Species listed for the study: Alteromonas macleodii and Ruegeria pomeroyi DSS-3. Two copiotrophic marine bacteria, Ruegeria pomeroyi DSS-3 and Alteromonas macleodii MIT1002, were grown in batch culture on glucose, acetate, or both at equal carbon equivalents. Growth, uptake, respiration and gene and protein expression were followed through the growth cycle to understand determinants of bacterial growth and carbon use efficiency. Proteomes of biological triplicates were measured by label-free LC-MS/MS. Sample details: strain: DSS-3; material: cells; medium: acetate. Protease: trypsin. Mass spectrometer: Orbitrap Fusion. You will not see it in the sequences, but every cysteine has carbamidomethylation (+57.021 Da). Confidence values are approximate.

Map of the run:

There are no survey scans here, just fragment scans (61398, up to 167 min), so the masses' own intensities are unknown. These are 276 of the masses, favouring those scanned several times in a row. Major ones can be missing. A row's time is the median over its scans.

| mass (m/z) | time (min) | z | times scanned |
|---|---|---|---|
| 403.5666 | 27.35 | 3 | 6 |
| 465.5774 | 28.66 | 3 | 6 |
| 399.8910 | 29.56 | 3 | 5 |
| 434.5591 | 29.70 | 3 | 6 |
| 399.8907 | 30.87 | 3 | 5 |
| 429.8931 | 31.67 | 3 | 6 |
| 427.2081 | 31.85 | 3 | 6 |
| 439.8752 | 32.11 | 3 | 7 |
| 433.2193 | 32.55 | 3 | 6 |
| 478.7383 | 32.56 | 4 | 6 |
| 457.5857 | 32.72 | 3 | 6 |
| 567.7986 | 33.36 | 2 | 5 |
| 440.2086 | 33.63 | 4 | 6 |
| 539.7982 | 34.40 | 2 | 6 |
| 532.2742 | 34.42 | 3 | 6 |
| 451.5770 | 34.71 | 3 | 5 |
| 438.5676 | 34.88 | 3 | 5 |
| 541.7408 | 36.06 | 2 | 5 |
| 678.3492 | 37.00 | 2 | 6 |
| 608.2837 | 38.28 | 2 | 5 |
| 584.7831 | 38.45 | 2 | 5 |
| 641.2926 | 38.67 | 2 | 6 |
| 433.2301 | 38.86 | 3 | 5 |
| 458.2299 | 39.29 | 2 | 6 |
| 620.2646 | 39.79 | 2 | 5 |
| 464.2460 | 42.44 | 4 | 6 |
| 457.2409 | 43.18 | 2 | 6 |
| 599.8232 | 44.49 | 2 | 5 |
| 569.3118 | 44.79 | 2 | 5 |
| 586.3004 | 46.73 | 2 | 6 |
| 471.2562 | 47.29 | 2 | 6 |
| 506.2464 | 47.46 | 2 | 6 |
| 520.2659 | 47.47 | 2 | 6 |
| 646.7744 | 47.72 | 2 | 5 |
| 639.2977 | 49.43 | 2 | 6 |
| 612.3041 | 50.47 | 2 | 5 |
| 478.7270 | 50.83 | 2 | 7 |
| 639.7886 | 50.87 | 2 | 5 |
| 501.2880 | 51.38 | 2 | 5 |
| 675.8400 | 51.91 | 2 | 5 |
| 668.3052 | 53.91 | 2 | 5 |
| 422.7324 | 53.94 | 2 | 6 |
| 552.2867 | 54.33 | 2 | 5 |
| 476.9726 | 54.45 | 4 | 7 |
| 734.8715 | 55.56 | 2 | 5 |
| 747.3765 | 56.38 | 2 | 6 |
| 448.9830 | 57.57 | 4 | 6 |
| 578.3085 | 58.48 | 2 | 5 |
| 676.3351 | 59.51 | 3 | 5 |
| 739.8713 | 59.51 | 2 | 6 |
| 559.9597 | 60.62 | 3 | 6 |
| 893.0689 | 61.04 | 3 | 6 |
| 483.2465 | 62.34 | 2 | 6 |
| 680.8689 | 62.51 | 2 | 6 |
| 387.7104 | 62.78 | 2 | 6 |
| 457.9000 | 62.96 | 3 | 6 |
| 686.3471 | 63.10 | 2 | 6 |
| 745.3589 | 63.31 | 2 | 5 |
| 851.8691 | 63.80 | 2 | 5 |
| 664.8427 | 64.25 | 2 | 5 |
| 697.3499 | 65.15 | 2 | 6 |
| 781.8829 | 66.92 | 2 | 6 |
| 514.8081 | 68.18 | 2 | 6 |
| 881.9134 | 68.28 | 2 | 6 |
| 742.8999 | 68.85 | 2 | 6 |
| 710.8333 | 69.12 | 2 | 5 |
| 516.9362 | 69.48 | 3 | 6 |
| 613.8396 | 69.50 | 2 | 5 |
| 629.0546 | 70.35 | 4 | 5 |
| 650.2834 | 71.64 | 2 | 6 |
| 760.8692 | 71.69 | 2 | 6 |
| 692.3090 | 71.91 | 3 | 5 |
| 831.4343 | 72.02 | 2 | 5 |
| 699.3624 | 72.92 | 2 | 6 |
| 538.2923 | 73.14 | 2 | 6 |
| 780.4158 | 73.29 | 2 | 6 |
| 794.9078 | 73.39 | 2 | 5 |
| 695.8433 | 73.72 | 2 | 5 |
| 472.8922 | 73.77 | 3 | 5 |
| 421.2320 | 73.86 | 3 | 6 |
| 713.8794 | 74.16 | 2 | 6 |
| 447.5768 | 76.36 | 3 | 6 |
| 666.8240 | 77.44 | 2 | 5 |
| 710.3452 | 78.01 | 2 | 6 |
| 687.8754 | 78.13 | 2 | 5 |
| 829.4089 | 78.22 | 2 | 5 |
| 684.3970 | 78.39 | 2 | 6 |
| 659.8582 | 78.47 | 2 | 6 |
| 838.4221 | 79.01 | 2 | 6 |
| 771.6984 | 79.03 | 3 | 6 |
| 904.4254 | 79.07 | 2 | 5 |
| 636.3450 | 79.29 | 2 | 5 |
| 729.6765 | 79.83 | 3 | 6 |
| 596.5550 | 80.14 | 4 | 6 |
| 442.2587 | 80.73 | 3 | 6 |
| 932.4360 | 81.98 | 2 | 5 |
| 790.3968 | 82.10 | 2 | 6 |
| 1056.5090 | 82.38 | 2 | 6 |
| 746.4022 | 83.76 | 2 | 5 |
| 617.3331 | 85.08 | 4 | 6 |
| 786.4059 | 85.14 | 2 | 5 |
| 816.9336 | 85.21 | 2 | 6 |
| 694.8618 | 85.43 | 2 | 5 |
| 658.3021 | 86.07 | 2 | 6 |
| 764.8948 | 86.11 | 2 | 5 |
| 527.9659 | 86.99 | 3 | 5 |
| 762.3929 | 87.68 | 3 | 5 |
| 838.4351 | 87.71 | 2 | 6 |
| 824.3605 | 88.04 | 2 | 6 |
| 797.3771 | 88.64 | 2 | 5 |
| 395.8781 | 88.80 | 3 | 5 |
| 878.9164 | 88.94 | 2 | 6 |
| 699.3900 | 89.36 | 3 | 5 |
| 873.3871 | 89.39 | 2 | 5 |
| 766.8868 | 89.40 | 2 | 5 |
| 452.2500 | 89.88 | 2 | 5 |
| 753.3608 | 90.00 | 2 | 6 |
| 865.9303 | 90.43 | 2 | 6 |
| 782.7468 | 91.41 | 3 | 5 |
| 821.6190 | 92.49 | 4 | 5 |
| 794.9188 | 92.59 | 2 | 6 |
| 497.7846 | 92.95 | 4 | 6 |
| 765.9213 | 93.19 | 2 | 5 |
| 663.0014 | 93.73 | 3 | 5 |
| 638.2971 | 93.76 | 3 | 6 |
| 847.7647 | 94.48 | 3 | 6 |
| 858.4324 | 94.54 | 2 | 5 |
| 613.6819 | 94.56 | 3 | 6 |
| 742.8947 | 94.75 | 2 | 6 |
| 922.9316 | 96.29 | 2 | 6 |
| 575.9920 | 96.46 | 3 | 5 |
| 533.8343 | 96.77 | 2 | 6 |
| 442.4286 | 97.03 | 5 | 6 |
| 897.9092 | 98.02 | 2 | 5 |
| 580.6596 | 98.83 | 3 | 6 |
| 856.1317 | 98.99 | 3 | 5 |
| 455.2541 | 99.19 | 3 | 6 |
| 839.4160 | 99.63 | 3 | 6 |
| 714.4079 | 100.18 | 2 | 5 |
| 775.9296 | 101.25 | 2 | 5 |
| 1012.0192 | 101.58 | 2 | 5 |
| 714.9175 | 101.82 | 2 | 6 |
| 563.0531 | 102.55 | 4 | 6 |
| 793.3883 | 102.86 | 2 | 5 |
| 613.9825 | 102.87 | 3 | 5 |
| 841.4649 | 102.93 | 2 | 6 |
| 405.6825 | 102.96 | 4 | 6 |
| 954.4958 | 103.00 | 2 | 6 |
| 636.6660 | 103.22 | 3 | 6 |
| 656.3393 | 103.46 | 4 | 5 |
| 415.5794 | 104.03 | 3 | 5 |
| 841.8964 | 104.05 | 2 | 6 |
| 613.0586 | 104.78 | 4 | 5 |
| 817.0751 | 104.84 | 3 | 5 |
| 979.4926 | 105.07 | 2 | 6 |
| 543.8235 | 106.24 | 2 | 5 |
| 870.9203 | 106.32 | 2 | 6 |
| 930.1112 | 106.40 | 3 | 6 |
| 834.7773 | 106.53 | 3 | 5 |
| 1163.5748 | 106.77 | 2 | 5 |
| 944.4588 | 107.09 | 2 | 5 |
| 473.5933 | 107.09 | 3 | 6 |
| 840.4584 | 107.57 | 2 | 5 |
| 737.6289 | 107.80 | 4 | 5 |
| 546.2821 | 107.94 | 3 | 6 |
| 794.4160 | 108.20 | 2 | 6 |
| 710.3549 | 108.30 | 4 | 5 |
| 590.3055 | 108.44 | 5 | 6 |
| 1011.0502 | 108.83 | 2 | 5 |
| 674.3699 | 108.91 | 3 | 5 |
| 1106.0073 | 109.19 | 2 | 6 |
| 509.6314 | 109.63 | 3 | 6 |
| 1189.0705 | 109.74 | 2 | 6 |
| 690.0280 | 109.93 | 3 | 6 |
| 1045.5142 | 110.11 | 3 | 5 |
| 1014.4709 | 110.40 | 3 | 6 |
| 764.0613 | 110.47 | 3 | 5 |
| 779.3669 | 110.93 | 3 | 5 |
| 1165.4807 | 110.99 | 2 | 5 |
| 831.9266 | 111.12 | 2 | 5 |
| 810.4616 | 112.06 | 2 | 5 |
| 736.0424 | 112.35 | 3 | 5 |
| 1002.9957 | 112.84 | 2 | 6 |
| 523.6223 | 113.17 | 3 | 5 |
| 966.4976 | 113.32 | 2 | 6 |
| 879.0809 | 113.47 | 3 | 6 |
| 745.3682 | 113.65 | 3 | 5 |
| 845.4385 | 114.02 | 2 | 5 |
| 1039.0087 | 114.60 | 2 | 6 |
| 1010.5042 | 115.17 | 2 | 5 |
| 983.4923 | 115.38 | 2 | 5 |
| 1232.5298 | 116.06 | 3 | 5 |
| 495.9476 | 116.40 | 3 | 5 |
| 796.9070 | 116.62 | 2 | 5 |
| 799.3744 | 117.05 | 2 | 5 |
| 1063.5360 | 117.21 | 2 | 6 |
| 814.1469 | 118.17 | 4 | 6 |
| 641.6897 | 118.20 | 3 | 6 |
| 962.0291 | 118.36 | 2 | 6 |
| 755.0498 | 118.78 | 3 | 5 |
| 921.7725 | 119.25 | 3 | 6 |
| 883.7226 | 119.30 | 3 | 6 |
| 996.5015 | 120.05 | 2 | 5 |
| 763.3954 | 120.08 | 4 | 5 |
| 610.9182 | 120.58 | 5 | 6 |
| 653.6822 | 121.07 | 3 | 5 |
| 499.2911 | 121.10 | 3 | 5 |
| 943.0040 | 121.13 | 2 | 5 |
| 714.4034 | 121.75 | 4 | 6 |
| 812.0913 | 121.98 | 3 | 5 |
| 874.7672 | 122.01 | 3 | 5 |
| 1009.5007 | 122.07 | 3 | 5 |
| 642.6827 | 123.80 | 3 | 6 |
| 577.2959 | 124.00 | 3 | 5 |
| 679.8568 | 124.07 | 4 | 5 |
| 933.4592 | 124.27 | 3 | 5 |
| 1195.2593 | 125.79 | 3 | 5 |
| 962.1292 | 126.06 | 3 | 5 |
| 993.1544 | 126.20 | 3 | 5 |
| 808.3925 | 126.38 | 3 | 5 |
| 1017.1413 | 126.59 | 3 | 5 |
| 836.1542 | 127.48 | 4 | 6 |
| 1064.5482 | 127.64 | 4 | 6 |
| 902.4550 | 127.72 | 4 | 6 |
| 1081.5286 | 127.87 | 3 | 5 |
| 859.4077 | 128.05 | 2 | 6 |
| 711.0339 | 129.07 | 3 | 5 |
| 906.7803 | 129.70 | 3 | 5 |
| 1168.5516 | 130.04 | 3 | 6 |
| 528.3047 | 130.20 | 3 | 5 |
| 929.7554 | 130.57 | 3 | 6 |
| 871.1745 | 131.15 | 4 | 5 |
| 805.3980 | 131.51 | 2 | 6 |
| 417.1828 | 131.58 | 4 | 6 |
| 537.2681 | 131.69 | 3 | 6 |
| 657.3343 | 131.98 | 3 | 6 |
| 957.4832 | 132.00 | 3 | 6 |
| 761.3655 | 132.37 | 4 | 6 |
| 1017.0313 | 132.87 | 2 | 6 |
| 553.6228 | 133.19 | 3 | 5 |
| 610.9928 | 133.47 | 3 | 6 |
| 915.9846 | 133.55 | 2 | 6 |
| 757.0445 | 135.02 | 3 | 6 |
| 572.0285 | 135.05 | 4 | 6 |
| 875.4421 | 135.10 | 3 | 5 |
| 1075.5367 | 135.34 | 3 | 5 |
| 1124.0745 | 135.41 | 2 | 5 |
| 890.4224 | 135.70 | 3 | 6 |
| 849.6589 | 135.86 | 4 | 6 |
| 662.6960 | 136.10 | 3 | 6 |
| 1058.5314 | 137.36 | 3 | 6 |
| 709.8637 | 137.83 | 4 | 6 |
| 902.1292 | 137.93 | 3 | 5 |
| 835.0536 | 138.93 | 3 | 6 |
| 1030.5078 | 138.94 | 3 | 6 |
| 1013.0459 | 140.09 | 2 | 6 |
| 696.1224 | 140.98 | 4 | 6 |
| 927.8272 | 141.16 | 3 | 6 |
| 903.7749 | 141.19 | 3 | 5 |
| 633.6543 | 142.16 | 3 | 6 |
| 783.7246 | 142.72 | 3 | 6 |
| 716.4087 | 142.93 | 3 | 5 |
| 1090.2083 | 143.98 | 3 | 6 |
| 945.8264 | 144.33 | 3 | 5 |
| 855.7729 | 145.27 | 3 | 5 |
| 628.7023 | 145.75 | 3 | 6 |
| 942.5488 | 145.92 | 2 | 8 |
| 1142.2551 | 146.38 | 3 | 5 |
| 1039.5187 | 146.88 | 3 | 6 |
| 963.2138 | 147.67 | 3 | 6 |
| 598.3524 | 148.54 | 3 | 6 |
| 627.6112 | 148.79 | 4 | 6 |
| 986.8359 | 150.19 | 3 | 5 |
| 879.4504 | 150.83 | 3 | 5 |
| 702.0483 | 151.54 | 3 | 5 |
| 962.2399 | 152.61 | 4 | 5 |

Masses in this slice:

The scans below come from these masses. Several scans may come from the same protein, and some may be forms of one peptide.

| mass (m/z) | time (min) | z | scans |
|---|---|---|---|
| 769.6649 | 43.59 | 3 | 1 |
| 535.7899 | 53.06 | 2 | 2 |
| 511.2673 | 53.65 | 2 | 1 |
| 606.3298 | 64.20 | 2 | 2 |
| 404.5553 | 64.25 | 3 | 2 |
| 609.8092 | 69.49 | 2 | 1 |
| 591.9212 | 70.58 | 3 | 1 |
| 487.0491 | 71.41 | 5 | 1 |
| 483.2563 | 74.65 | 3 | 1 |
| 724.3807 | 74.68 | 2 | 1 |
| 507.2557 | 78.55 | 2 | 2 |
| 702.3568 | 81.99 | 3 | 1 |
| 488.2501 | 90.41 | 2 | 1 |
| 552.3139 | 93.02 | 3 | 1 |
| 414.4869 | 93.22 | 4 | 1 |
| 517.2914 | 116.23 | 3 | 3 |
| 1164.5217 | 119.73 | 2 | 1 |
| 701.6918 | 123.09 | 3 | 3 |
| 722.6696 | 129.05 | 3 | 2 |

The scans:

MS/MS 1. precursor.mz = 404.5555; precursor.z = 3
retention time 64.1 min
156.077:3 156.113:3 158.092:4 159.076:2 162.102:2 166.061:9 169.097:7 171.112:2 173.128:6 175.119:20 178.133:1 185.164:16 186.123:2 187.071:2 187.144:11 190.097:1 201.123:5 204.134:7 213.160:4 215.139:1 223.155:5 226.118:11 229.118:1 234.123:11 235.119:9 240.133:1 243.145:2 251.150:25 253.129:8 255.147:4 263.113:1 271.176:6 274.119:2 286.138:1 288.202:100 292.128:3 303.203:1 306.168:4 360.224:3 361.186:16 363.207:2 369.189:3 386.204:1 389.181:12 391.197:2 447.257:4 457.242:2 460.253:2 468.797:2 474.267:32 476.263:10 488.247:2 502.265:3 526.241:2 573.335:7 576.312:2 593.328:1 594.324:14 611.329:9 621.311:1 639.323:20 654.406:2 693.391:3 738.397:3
Match: IHPAGYVADIR
Posterior probability: 0.99
Protein: Histone deacetylase family protein (SPO0250, Q5LX39)
Labelled peaks:
m/z 158.09: y1-NH3
m/z 159.08: internal AD-CO
m/z 169.10: internal PA
m/z 171.11: internal VA
m/z 175.12: y1
m/z 187.07: internal AD
m/z 201.12: internal DI-CO
m/z 223.16: a2
m/z 226.12: internal PAG
m/z 229.12: internal DI
m/z 235.12: internal HP
m/z 251.15: b2
m/z 271.18: y2-NH3
m/z 286.14: internal VAD
m/z 288.20: y2
m/z 292.13: internal AGY
m/z 386.20: y3-NH3
m/z 389.18: internal PAGY
m/z 391.20: internal AGYV
m/z 457.24: y4-NH3
m/z 474.27: y4
m/z 476.26: b5
m/z 488.25: internal PAGYV
m/z 573.34: y5
m/z 611.33: a6
m/z 621.31: b6-H2O
m/z 639.32: b6
m/z 738.40: b7

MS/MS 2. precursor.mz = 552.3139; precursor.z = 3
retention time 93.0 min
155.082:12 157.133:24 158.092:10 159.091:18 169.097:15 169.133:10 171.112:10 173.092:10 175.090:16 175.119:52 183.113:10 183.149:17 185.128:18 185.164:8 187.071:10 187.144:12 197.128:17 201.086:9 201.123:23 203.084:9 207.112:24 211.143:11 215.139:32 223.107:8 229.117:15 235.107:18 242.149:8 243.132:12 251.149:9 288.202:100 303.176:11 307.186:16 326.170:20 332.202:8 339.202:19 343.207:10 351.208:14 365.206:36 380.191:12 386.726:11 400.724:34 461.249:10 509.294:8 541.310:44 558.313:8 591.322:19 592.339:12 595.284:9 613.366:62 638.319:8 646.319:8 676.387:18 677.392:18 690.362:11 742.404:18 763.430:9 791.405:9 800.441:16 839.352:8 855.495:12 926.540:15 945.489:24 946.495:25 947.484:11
Match: LEHVLHALEPLDLR
Posterior probability: 0.99
Protein: Histone deacetylase family protein (SPO0250, Q5LX39)
Labelled peaks:
m/z 157.13: internal AL-CO
m/z 158.09: y1-NH3
m/z 175.12: y1
m/z 183.15: internal PL-CO
m/z 185.13: internal AL
m/z 201.12: internal LD-CO
m/z 211.14: internal PL
m/z 215.14: a2
m/z 229.12: internal LD
m/z 243.13: b2
m/z 251.15: internal LH
m/z 288.20: y2
m/z 307.19: y5++
m/z 326.17: internal PLD
m/z 365.21: b6++
m/z 380.19: b3
m/z 400.72: b7++
m/z 461.25: b4-H2O
m/z 592.34: b5
m/z 613.37: y5
m/z 742.40: y6
m/z 800.44: b7
m/z 855.50: y7
m/z 926.54: y8

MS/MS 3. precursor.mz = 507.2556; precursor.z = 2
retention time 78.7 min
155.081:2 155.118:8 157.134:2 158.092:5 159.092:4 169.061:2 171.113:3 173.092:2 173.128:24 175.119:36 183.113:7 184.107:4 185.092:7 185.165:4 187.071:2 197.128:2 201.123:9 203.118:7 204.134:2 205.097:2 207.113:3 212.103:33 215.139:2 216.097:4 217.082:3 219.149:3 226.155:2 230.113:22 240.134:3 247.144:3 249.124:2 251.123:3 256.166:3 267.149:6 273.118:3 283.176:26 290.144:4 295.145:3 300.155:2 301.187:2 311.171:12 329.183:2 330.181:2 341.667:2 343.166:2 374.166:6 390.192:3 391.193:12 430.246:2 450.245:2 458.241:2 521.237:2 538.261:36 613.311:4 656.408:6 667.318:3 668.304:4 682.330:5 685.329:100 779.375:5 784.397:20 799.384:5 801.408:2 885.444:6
Match: GATVFFTDR
Posterior probability: 0.99
Protein: Uncharacterized protein (SPO3568, Q5LMJ5)
Labelled peaks:
m/z 155.08: internal AT-H2O
m/z 158.09: y1-NH3
m/z 173.09: internal AT
m/z 173.13: internal TV-CO
m/z 175.12: y1
m/z 183.11: internal TV-H2O
m/z 201.12: internal TV
m/z 212.10: b3-H2O
m/z 217.08: internal TD
m/z 219.15: internal VF-CO
m/z 230.11: b3
m/z 247.14: internal VF
m/z 249.12: internal FT
m/z 267.15: internal FF-CO
m/z 273.12: y2-NH3
m/z 290.14: y2
m/z 295.15: internal FF
m/z 301.19: a4
m/z 311.17: b4-H2O
m/z 329.18: b4
m/z 343.17: y5++
m/z 374.17: y3-NH3
m/z 391.19: y3
m/z 458.24: b5-H2O
m/z 521.24: y4-NH3
m/z 538.26: y4
m/z 667.32: y5-H2O
m/z 668.30: y5-NH3
m/z 685.33: y5
m/z 784.40: y6
m/z 885.44: y7

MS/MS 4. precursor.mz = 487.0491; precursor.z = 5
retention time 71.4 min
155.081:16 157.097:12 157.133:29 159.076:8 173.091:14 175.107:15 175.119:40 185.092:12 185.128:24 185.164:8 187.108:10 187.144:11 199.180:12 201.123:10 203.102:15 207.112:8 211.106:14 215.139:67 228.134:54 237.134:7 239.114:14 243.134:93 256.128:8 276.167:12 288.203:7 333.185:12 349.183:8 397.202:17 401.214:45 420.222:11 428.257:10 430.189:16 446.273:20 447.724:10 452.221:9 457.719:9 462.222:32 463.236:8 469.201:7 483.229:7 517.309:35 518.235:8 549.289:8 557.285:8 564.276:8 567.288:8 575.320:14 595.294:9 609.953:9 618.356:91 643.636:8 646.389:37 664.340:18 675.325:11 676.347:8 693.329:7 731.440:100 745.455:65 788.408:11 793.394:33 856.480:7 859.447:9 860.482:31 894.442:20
Match: TTALITHADCLTHVTPTGHPER picked at isotope +3
Posterior probability: 0.90
Protein: Histone deacetylase family protein (SPO0250, Q5LX39)
Labelled peaks:
m/z 175.11: a2
m/z 175.12: y1
m/z 185.09: b2-H2O
m/z 203.10: b2
m/z 256.13: b3-H2O
m/z 397.20: y7++
m/z 401.21: y3
m/z 447.72: y8++
m/z 595.29: y5
m/z 609.95: y16+++
m/z 643.64: y17+++
m/z 664.34: y12-NH3++
m/z 793.39: y7
m/z 894.44: y8

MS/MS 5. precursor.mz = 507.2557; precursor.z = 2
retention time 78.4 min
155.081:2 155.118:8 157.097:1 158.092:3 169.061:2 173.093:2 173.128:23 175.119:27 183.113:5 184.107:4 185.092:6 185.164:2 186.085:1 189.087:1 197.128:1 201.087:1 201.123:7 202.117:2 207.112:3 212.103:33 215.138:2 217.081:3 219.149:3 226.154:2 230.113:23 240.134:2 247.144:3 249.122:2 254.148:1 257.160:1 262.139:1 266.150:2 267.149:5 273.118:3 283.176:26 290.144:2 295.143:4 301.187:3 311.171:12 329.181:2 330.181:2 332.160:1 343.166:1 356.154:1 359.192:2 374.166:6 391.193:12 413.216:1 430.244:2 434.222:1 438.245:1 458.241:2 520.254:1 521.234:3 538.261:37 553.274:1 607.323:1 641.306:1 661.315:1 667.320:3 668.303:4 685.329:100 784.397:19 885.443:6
Same precursor as scan 3 and at about the same time. Recurring here: scan 3's y1, y2, y3, y4, y5, y5++, y6 and y7.
Match: GATVFFTDR
Posterior probability: 0.99
Protein: Uncharacterized protein (SPO3568, Q5LMJ5)
Labelled peaks:
m/z 155.08: internal AT-H2O
m/z 158.09: y1-NH3
m/z 173.09: internal AT
m/z 173.13: internal TV-CO
m/z 175.12: y1
m/z 183.11: internal TV-H2O
m/z 189.09: internal TD-CO
m/z 201.12: internal TV
m/z 202.12: a3
m/z 212.10: b3-H2O
m/z 217.08: internal TD
m/z 219.15: internal VF-CO
m/z 230.11: b3
m/z 247.14: internal VF
m/z 249.12: internal FT
m/z 267.15: internal FF-CO
m/z 273.12: y2-NH3
m/z 290.14: y2
m/z 295.14: internal FF
m/z 301.19: a4
m/z 311.17: b4-H2O
m/z 329.18: b4
m/z 343.17: y5++
m/z 374.17: y3-NH3
m/z 391.19: y3
m/z 434.22: y7-H2O++
m/z 458.24: b5-H2O
m/z 520.25: y4-H2O
m/z 521.23: y4-NH3
m/z 538.26: y4
m/z 667.32: y5-H2O
m/z 668.30: y5-NH3
m/z 685.33: y5
m/z 784.40: y6
m/z 885.44: y7

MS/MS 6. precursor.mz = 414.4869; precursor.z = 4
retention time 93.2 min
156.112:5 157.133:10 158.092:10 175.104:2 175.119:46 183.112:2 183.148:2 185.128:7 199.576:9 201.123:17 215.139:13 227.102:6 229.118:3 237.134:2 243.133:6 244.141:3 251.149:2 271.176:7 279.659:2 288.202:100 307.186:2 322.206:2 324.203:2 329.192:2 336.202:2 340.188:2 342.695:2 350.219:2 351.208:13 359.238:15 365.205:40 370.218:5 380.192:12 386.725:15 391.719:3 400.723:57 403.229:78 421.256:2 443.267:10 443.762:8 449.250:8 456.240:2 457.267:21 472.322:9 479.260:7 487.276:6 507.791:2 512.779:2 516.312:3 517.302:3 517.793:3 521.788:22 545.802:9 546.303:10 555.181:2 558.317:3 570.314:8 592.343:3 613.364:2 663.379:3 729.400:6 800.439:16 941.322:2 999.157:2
The same neutral mass as scan 2, at another charge and at about the same time. Shared peaks include that scan's b5, b6++, b7, b7++, y1, y2, y5 and y5++.
Match: LEHVLHALEPLDLR
Posterior probability: 0.99
Protein: Histone deacetylase family protein (SPO0250, Q5LX39)
Labelled peaks:
m/z 157.13: internal AL-CO
m/z 158.09: y1-NH3
m/z 175.12: y1
m/z 185.13: internal AL
m/z 201.12: internal LD-CO
m/z 215.14: a2
m/z 227.10: internal EP
m/z 229.12: internal LD
m/z 237.13: internal HV
m/z 243.13: b2
m/z 251.15: internal LH
m/z 271.18: y2-NH3
m/z 288.20: y2
m/z 307.19: y5++
m/z 340.19: internal LEP
m/z 350.22: internal HVL
m/z 365.21: b6++
m/z 380.19: b3
m/z 391.72: b7-H2O++
m/z 400.72: b7++
m/z 403.23: y3
m/z 421.26: internal VLHA
m/z 457.27: b8++
m/z 479.26: b4
m/z 487.28: internal HVLH
m/z 512.78: b9-H2O++
m/z 516.31: y4
m/z 521.79: b9++
m/z 570.31: b10++
m/z 592.34: b5
m/z 613.36: y5
m/z 729.40: b6
m/z 800.44: b7

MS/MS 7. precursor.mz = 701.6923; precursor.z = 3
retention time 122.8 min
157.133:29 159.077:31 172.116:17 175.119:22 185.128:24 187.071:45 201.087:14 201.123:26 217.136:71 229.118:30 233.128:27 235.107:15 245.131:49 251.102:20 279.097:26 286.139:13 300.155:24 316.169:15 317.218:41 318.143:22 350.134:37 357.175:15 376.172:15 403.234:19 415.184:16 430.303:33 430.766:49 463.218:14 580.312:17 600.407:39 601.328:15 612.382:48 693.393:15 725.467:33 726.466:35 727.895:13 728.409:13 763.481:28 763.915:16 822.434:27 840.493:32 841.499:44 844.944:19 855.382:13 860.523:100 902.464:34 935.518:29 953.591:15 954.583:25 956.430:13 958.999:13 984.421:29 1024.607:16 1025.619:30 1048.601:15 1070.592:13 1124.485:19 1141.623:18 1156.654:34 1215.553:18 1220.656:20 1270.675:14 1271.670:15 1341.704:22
Match: ADVEKYTHPDGREAVFLR
Posterior probability: 0.55
Competing matches: anything else 0.45
Protein: Peptidoglycan-binding protein (KBY27_05145, A0A9Q3ZLB8), if the peptide is right
Labelled peaks:
m/z 159.08: a2
m/z 175.12: y1
m/z 187.07: b2
m/z 286.14: b3
m/z 415.18: b4
m/z 580.31: y10++
m/z 844.94: y14++
m/z 959.00: y16++

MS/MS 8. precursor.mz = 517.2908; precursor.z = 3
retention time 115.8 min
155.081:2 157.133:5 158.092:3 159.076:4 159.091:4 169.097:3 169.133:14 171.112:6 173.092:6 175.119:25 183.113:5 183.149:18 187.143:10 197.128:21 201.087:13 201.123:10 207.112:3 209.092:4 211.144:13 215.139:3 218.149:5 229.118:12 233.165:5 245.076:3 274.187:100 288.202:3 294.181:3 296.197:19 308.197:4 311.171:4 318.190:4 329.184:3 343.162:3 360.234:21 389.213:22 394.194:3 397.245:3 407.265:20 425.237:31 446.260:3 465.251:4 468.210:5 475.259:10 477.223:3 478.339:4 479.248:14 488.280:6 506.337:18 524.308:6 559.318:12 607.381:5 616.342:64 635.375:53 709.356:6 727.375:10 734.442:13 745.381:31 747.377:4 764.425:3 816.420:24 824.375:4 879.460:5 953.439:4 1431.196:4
Match: no peptide assigned

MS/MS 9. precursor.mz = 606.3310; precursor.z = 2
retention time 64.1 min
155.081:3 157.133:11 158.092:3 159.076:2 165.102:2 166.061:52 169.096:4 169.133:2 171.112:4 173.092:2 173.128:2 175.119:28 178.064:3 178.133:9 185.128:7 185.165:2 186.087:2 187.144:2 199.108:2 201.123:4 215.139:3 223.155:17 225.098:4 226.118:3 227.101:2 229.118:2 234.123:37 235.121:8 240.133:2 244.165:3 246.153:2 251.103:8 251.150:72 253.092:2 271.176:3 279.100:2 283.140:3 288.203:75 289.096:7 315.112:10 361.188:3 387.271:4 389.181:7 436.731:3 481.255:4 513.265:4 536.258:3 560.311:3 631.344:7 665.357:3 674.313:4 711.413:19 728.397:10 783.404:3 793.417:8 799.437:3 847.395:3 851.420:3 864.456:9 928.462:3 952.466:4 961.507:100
The same neutral mass as scan 1, at another charge and at about the same time. Shared peaks include scan 1's b2, y1 and y2.
Match: IHPAGYVADIR
Posterior probability: 0.99
Protein: Histone deacetylase family protein (SPO0250, Q5LX39)
Labelled peaks:
m/z 158.09: y1-NH3
m/z 169.10: internal PA
m/z 171.11: internal VA
m/z 175.12: y1
m/z 201.12: internal DI-CO
m/z 223.16: a2
m/z 226.12: internal PAG
m/z 229.12: internal DI
m/z 251.15: b2
m/z 271.18: y2-NH3
m/z 288.20: y2
m/z 389.18: internal PAGY
m/z 481.26: y9++
m/z 793.42: y7
m/z 864.46: y8
m/z 961.51: y9

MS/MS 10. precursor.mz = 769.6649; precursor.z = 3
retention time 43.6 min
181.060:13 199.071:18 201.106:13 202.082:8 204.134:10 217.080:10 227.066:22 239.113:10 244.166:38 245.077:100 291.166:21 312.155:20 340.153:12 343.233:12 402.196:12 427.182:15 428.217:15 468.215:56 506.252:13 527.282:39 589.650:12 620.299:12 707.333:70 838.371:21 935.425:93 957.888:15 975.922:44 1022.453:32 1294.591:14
Match: unknown

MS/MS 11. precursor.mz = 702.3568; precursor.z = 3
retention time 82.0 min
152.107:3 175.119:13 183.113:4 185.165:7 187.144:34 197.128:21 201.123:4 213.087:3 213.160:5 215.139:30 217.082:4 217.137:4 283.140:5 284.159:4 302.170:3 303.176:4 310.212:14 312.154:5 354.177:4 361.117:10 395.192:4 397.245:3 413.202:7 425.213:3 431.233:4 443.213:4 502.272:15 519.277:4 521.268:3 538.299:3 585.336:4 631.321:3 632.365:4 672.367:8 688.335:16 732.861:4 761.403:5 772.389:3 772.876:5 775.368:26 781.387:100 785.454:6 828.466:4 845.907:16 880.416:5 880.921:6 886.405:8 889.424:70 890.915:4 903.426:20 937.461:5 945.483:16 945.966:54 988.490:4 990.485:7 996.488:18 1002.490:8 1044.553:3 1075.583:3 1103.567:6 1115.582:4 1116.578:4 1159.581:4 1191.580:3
Match: TLSQRIDMVRDDASGVWR
Posterior probability: 0.75
Competing matches: anything else 0.25
Protein: Pullulanase, family CBM41-CBM48-GH13_13 (pulA, A0A6T9Y1W3, Alteromonas macleodii), if the peptide is right
Labelled peaks:
m/z 175.12: y1
m/z 187.14: a2
m/z 197.13: b2-H2O
m/z 215.14: b2
m/z 284.16: b3-H2O
m/z 302.17: b3
m/z 413.20: b4-NH3
m/z 937.46: y16-NH3++
m/z 945.48: b8
m/z 945.97: y16++
m/z 1044.55: b9

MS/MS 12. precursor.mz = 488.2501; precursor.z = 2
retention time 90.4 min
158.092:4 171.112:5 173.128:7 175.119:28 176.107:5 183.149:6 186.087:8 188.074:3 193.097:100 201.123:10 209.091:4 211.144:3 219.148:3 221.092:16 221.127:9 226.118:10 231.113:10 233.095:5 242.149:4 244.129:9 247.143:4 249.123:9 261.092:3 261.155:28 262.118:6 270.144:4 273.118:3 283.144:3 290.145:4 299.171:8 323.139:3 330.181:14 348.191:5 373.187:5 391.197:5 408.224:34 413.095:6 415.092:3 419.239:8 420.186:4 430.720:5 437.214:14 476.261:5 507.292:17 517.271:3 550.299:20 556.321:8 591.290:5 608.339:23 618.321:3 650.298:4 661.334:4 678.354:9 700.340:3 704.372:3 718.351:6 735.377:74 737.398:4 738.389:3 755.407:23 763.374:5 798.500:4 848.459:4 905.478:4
Match: GYFTVFNK
Posterior probability: 0.99
Protein: Uncharacterized protein (SPO3568, Q5LMJ5)
Labelled peaks:
m/z 193.10: a2
m/z 221.09: b2
m/z 244.13: y2-NH3
m/z 261.16: y2
m/z 330.18: internal FTV-H2O
m/z 348.19: internal FTV
m/z 391.20: y3-NH3
m/z 408.22: y3
m/z 507.29: y4
m/z 608.34: y5
m/z 737.40: y6-H2O
m/z 755.41: y6
Probable second peptide in the scan: AGIGQLFDR (2+, m/z 488.77): y1 175.12, b3 242.15, y2 290.15, b4 299.17, y3 437.21, y4 550.30, y5 678.35, y6 735.38, y7 848.46, y8 905.48

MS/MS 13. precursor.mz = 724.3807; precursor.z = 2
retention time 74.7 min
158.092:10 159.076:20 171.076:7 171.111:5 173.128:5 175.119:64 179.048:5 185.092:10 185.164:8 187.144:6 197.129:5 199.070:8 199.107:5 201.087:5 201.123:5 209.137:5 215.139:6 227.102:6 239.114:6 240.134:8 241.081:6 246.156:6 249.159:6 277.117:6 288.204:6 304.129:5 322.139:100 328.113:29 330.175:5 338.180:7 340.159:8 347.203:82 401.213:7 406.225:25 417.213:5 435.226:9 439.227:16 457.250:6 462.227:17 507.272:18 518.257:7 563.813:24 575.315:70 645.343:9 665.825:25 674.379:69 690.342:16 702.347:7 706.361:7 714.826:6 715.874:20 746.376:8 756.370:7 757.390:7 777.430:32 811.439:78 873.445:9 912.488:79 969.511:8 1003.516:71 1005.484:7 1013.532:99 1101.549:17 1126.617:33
Match: TGYLTTHVLDTAR
Posterior probability: 0.99
Protein: 5-hydroxyisourate hydrolase (SPO0871, Q5LV31)
Labelled peaks:
m/z 158.09: y1-NH3
m/z 159.08: b2
m/z 175.12: y1
m/z 187.14: internal LT-CO
m/z 197.13: internal LT-H2O
m/z 215.14: internal LT
m/z 239.11: internal TH
m/z 246.16: y2
m/z 304.13: b3-H2O
m/z 322.14: b3
m/z 330.18: y3-NH3
m/z 338.18: internal THV
m/z 340.16: internal TTH
m/z 347.20: y3
m/z 406.23: y7++
m/z 417.21: b4-H2O
m/z 435.23: b4
m/z 439.23: internal TTHV
m/z 462.23: y4
m/z 507.27: y9++
m/z 518.26: b5-H2O
m/z 563.81: y10++
m/z 575.32: y5
m/z 645.34: y11++
m/z 674.38: y6
m/z 715.87: p-NH3++
m/z 756.37: b7-H2O
m/z 811.44: y7
m/z 873.45: b8
m/z 912.49: y8
m/z 1013.53: y9
m/z 1101.55: b10
m/z 1126.62: y10

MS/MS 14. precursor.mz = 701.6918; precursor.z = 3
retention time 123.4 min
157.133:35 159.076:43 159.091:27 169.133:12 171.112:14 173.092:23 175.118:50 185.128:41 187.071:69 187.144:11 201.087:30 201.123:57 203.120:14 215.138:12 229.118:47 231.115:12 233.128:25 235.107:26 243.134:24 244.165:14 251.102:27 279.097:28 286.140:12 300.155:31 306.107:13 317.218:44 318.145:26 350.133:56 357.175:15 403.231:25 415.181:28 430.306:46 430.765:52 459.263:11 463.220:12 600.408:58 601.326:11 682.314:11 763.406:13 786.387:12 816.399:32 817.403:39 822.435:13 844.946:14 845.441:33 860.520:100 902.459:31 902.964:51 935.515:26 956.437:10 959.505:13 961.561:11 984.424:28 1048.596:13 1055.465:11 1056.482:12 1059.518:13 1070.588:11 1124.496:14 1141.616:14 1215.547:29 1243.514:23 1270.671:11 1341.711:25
Match: ADVEKYTHPDGREAVFLR
Posterior probability: 0.45
Competing matches: anything else 0.55
Protein: Peptidoglycan-binding protein (KBY27_05145, A0A9Q3ZLB8), if the peptide is right
Labelled peaks:
m/z 159.08: a2
m/z 175.12: y1
m/z 187.07: b2
m/z 286.14: b3
m/z 415.18: b4
m/z 844.95: y14++
m/z 1141.62: y10-H2O

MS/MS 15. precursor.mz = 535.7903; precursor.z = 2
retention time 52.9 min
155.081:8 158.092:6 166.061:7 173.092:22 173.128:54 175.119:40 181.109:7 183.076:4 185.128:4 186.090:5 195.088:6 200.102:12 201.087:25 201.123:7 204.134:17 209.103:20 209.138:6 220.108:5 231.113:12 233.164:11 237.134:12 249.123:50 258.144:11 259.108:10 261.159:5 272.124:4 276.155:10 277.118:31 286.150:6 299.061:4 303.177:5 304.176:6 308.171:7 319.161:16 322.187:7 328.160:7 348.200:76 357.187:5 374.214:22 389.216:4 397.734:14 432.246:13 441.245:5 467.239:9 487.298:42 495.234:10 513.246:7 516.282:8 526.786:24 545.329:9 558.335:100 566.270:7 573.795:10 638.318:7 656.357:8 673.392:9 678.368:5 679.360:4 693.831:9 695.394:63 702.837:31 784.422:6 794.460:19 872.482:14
Match: EFVHAIAQR
Posterior probability: 0.99
Protein: Uncharacterized protein (SPO3568, Q5LMJ5)
Labelled peaks:
m/z 158.09: y1-NH3
m/z 175.12: y1
m/z 181.11: internal HA-CO
m/z 185.13: internal AI
m/z 200.10: internal AQ
m/z 209.10: internal HA
m/z 209.14: internal VH-CO
m/z 237.13: internal VH
m/z 249.12: a2
m/z 259.11: b2-H2O
m/z 277.12: b2
m/z 286.15: y2-NH3
m/z 303.18: y2
m/z 308.17: internal VHA
m/z 322.19: internal HAI
m/z 348.20: y6++
m/z 357.19: y3-NH3
m/z 374.21: y3
m/z 397.73: y7++
m/z 487.30: y4
m/z 495.23: b4-H2O
m/z 513.25: b4
m/z 526.79: p-H2O++
m/z 558.34: y5
m/z 566.27: b5-H2O
m/z 678.37: y6-NH3
m/z 679.36: b6-H2O
m/z 695.39: y6
m/z 794.46: y7
Probable second peptide in the scan: AEAQQIIDGK (2+, m/z 536.78): b2 201.09, y2 204.13, b3 272.12, y3 319.16, y4 432.25, y5 545.33, y8 872.48

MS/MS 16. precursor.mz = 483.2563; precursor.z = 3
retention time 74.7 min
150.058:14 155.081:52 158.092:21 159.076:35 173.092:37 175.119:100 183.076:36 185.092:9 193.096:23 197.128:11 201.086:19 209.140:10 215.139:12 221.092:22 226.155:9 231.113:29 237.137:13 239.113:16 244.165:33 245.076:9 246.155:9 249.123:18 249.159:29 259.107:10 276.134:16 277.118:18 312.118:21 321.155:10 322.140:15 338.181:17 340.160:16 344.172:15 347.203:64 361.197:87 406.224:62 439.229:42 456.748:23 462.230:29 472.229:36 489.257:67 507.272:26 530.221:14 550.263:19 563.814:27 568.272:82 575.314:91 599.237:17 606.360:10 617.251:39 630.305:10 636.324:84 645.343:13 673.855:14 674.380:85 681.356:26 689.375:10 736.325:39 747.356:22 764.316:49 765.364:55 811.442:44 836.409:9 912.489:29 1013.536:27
Same neutral mass as scan 13, at another charge and at about the same time. Shared peaks include scan 13's y6, y7, y7++, y8, y9, y9++, y10++ and y11++.
Match: TGYLTTHVLDTAR
Posterior probability: 0.99
Protein: 5-hydroxyisourate hydrolase (SPO0871, Q5LV31)
Labelled peaks:
m/z 158.09: y1-NH3
m/z 159.08: b2
m/z 175.12: y1
m/z 246.16: y2
m/z 322.14: b3
m/z 340.16: internal TTH
m/z 347.20: y3
m/z 406.22: y7++
m/z 456.75: y8++
m/z 462.23: y4
m/z 507.27: y9++
m/z 563.81: y10++
m/z 575.31: y5
m/z 645.34: y11++
m/z 673.86: y12++
m/z 674.38: y6
m/z 811.44: y7
m/z 912.49: y8
m/z 1013.54: y9
Probable second peptide in the scan: DREESFIETYR (3+, m/z 482.23): y2 338.18, y3 439.23, b4 530.22, y4 568.27, b5 617.25, y5 681.36, b6 764.32

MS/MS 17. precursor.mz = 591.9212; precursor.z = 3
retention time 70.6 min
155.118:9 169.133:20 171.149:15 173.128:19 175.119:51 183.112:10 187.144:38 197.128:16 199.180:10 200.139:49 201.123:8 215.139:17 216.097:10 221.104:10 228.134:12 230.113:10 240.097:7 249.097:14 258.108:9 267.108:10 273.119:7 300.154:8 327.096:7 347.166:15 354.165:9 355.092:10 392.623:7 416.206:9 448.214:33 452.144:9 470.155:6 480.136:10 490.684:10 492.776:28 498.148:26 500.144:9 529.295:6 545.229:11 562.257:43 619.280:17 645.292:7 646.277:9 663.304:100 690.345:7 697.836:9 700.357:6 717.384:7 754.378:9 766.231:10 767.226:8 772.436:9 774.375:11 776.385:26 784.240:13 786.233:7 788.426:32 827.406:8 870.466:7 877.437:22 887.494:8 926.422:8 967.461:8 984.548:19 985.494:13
Match: no confident match

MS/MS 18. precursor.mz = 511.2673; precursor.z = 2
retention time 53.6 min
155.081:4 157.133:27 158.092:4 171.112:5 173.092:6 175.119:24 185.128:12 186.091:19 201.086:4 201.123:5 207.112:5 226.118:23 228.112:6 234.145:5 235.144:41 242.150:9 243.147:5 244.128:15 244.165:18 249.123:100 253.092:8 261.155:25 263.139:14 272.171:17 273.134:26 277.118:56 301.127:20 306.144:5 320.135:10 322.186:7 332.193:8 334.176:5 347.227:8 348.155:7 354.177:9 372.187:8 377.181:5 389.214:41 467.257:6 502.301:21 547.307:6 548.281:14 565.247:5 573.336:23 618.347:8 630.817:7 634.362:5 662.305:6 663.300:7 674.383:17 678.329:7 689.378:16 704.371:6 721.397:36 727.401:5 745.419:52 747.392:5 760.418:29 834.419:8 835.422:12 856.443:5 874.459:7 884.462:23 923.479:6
Match: FEATAIGANK
Posterior probability: 0.99
Protein: Uncharacterized protein (SPO3568, Q5LMJ5)
Labelled peaks:
m/z 155.08: internal AT-H2O
m/z 157.13: internal AI-CO
m/z 171.11: internal IG
m/z 173.09: internal AT
m/z 185.13: internal AI
m/z 201.09: internal EA
m/z 242.15: internal AIG
m/z 243.15: y2-H2O
m/z 244.13: y2-NH3
m/z 249.12: a2
m/z 261.16: y2
m/z 277.12: b2
m/z 332.19: y3
m/z 348.16: b3
m/z 372.19: y4-NH3
m/z 389.21: y4
m/z 502.30: y5
m/z 573.34: y6
m/z 674.38: y7
m/z 745.42: y8
m/z 856.44: y9-H2O
m/z 874.46: y9
Probable second peptide in the scan: VYAAAAESIK (2+, m/z 511.78): b2 263.14, b3 334.18, y3 347.23, y5 547.31, y6 618.35, y7 689.38, y8 760.42, y9 923.48

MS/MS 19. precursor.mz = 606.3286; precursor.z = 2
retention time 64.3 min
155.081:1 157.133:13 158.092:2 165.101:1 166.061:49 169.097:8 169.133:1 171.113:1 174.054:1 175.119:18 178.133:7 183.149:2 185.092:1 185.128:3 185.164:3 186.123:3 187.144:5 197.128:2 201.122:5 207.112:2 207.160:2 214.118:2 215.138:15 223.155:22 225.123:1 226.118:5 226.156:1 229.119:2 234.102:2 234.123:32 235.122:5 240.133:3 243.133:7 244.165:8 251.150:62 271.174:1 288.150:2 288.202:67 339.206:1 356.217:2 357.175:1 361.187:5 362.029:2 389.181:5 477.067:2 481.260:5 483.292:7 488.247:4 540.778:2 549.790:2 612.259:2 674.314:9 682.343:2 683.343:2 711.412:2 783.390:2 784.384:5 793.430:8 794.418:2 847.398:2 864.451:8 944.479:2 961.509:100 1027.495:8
The same neutral mass as scan 1, in a different charge state and at about the same time. Recurring here: scan 1's b2, y1 and y2.
Match: IHPAGYVADIR
Posterior probability: 0.99
Protein: Histone deacetylase family protein (SPO0250, Q5LX39)
Labelled peaks:
m/z 158.09: y1-NH3
m/z 169.10: internal PA
m/z 171.11: internal VA
m/z 175.12: y1
m/z 201.12: internal DI-CO
m/z 223.16: a2
m/z 226.12: internal PAG
m/z 229.12: internal DI
m/z 251.15: b2
m/z 271.17: y2-NH3
m/z 288.20: y2
m/z 389.18: internal PAGY
m/z 481.26: y9++
m/z 488.25: internal PAGYV
m/z 540.78: y10-H2O++
m/z 549.79: y10++
m/z 793.43: y7
m/z 864.45: y8
m/z 944.48: y9-NH3
m/z 961.51: y9

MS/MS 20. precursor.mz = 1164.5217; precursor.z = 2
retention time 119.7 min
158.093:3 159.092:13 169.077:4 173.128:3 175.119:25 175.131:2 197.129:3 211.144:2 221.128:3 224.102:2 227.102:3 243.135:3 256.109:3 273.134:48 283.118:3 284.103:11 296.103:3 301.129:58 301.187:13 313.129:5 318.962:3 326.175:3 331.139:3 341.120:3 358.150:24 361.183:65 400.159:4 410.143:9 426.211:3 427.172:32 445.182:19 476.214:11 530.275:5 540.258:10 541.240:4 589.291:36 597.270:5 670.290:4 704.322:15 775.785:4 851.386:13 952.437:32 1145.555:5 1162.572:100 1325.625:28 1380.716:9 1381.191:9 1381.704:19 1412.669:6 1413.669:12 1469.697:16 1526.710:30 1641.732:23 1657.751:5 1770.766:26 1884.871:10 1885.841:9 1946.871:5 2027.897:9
Match: NWGSIEDGGSYPITFDLDGER
Posterior probability: 0.99
Protein: Uncharacterized protein (SPO3568, Q5LMJ5)
Labelled peaks:
m/z 158.09: y1-NH3
m/z 159.09: W immonium
m/z 175.12: y1
m/z 211.14: internal PI
m/z 243.14: internal IE
m/z 273.13: a2
m/z 283.12: b2-H2O
m/z 284.10: b2-NH3
m/z 301.13: b2
m/z 313.13: internal WGS-H2O
m/z 331.14: internal WGS
m/z 341.12: b3-NH3
m/z 358.15: b3
m/z 361.18: y3
m/z 427.17: b4-H2O
m/z 445.18: b4
m/z 476.21: y4
m/z 540.26: b5-H2O
m/z 541.24: b5-NH3
m/z 589.29: y5
m/z 670.29: b6-NH3
m/z 704.32: y6
m/z 851.39: y7
m/z 952.44: y8
m/z 1145.56: y10-NH3
m/z 1162.57: y10
m/z 1325.63: y11
m/z 1412.67: y12
m/z 1469.70: y13
m/z 1526.71: y14
m/z 1641.73: y15
m/z 1770.77: y16
m/z 2027.90: y19

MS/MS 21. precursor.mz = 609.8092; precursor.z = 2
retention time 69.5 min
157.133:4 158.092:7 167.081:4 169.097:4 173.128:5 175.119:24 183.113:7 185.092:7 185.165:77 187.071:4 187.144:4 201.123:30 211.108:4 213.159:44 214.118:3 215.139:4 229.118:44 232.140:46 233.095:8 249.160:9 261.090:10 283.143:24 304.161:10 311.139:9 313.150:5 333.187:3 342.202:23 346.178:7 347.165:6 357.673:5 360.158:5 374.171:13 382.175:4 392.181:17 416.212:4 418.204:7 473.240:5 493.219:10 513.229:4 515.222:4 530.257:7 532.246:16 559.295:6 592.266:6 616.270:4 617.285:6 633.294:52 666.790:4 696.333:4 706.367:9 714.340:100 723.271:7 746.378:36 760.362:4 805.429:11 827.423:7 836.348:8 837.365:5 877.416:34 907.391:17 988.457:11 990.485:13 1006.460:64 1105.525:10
Match: IVEMLTNADGR
Posterior probability: 0.99
Protein: 5-hydroxyisourate hydrolase (SPO0871, Q5LV31)
Labelled peaks:
m/z 158.09: y1-NH3
m/z 175.12: y1
m/z 185.17: a2
m/z 187.07: internal AD
m/z 187.14: internal LT-CO
m/z 213.16: b2
m/z 215.14: internal LT
m/z 232.14: y2
m/z 233.10: internal EM-CO
m/z 261.09: internal EM
m/z 342.20: b3
m/z 346.18: internal MLT
m/z 347.17: y3
m/z 360.16: internal VEM
m/z 374.17: internal EML
m/z 418.20: y4
m/z 473.24: b4
m/z 515.22: y5-NH3
m/z 532.25: y5
m/z 616.27: y6-NH3
m/z 633.29: y6
m/z 746.38: y7
m/z 877.42: y8
m/z 988.46: y9-H2O
m/z 1006.46: y9
m/z 1105.53: y10
Probable second peptide in the scan: EVYIPSPEER (2+, m/z 609.80): b2 229.12, y2 304.16, b3 392.18, y4 530.26, y5 617.29, y6 714.34, y7 827.42, y8 990.49

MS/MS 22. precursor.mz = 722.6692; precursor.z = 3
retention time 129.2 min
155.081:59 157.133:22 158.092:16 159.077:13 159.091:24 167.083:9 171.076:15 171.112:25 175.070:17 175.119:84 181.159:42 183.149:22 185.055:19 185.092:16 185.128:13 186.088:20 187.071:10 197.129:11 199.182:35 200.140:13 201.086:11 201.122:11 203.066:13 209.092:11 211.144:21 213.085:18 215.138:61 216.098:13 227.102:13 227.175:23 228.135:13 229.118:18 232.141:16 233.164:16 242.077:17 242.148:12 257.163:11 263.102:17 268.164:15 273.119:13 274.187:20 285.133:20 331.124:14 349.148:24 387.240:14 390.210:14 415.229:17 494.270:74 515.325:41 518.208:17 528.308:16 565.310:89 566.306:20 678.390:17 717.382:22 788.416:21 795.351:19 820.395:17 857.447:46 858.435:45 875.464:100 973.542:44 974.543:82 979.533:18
Match: no reliable match

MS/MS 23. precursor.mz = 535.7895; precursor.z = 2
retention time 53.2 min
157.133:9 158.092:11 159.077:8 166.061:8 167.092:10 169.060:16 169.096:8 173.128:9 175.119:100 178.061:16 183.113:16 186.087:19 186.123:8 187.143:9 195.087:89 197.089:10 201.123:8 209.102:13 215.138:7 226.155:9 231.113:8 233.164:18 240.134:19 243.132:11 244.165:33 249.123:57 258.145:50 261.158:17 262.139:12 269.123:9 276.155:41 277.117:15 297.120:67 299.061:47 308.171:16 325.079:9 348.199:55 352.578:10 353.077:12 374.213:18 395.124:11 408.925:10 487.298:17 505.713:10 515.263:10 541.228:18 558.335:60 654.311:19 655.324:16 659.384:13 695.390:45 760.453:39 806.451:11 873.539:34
The same precursor as scan 15 and at about the same time. Recurring here: scan 15's b2, y1, y3, y4, y5, y6 and y6++.
Match: EFVHAIAQR
Posterior probability: 0.99
Protein: Uncharacterized protein (SPO3568, Q5LMJ5)
Labelled peaks:
m/z 158.09: y1-NH3
m/z 175.12: y1
m/z 249.12: a2
m/z 277.12: b2
m/z 308.17: internal VHA
m/z 348.20: y6++
m/z 374.21: y3
m/z 487.30: y4
m/z 558.34: y5
m/z 695.39: y6

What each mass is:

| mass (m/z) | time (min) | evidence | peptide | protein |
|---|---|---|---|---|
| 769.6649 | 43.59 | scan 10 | unlabelled | - |
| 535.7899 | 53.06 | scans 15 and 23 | EFVHAIAQR | Uncharacterized protein (Q5LMJ5) |
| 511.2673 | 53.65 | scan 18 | FEATAIGANK | Uncharacterized protein (Q5LMJ5) |
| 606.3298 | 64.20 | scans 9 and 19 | IHPAGYVADIR | Histone deacetylase family protein (Q5LX39) |
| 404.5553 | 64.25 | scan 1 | IHPAGYVADIR | Histone deacetylase family protein (Q5LX39) |
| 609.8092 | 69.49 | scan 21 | IVEMLTNADGR | 5-hydroxyisourate hydrolase (Q5LV31) |
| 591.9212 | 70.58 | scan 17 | unlabelled | - |
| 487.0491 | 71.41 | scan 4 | TTALITHADCLTHVTPTGHPER picked at isotope +3 | Histone deacetylase family protein (Q5LX39) |
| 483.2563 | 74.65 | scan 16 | TGYLTTHVLDTAR | 5-hydroxyisourate hydrolase (Q5LV31) |
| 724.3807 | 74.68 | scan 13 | TGYLTTHVLDTAR | 5-hydroxyisourate hydrolase (Q5LV31) |
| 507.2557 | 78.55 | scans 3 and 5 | GATVFFTDR | Uncharacterized protein (Q5LMJ5) |
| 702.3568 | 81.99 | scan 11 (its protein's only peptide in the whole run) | TLSQRIDMVRDDASGVWR (uncertain) | pulA, if the peptide is right (rests on one peptide) |
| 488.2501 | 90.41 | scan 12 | GYFTVFNK | Uncharacterized protein (Q5LMJ5) |
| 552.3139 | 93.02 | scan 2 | LEHVLHALEPLDLR | Histone deacetylase family protein (Q5LX39) |
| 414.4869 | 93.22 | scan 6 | LEHVLHALEPLDLR | Histone deacetylase family protein (Q5LX39) |
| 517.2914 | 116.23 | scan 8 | unlabelled | - |
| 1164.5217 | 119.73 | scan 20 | NWGSIEDGGSYPITFDLDGER | Uncharacterized protein (Q5LMJ5) |
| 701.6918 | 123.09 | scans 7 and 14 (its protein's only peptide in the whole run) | ADVEKYTHPDGREAVFLR (uncertain) | Peptidoglycan-binding protein (A0A9Q3ZLB8), if the peptide is right (rests on one peptide) |
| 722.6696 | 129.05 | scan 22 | unlabelled | - |

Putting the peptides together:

- Scans 1, 2, 4, 6, 9 and 19: 3 peptides of Histone deacetylase family protein (SPO0250, Q5LX39). These scans cover residues 2-23, 27-40 and 55-65 of its 308 residues.
- Scans 3, 5, 12, 15, 18, 20 and 23: 5 peptides of Uncharacterized protein (SPO3568, Q5LMJ5). These scans cover residues 95-133 and 138-155 of its 191 residues.
- Scans 13, 16 and 21: 2 peptides of 5-hydroxyisourate hydrolase (SPO0871, Q5LV31). These scans cover residues 2-14 and 36-46 of its 118 residues.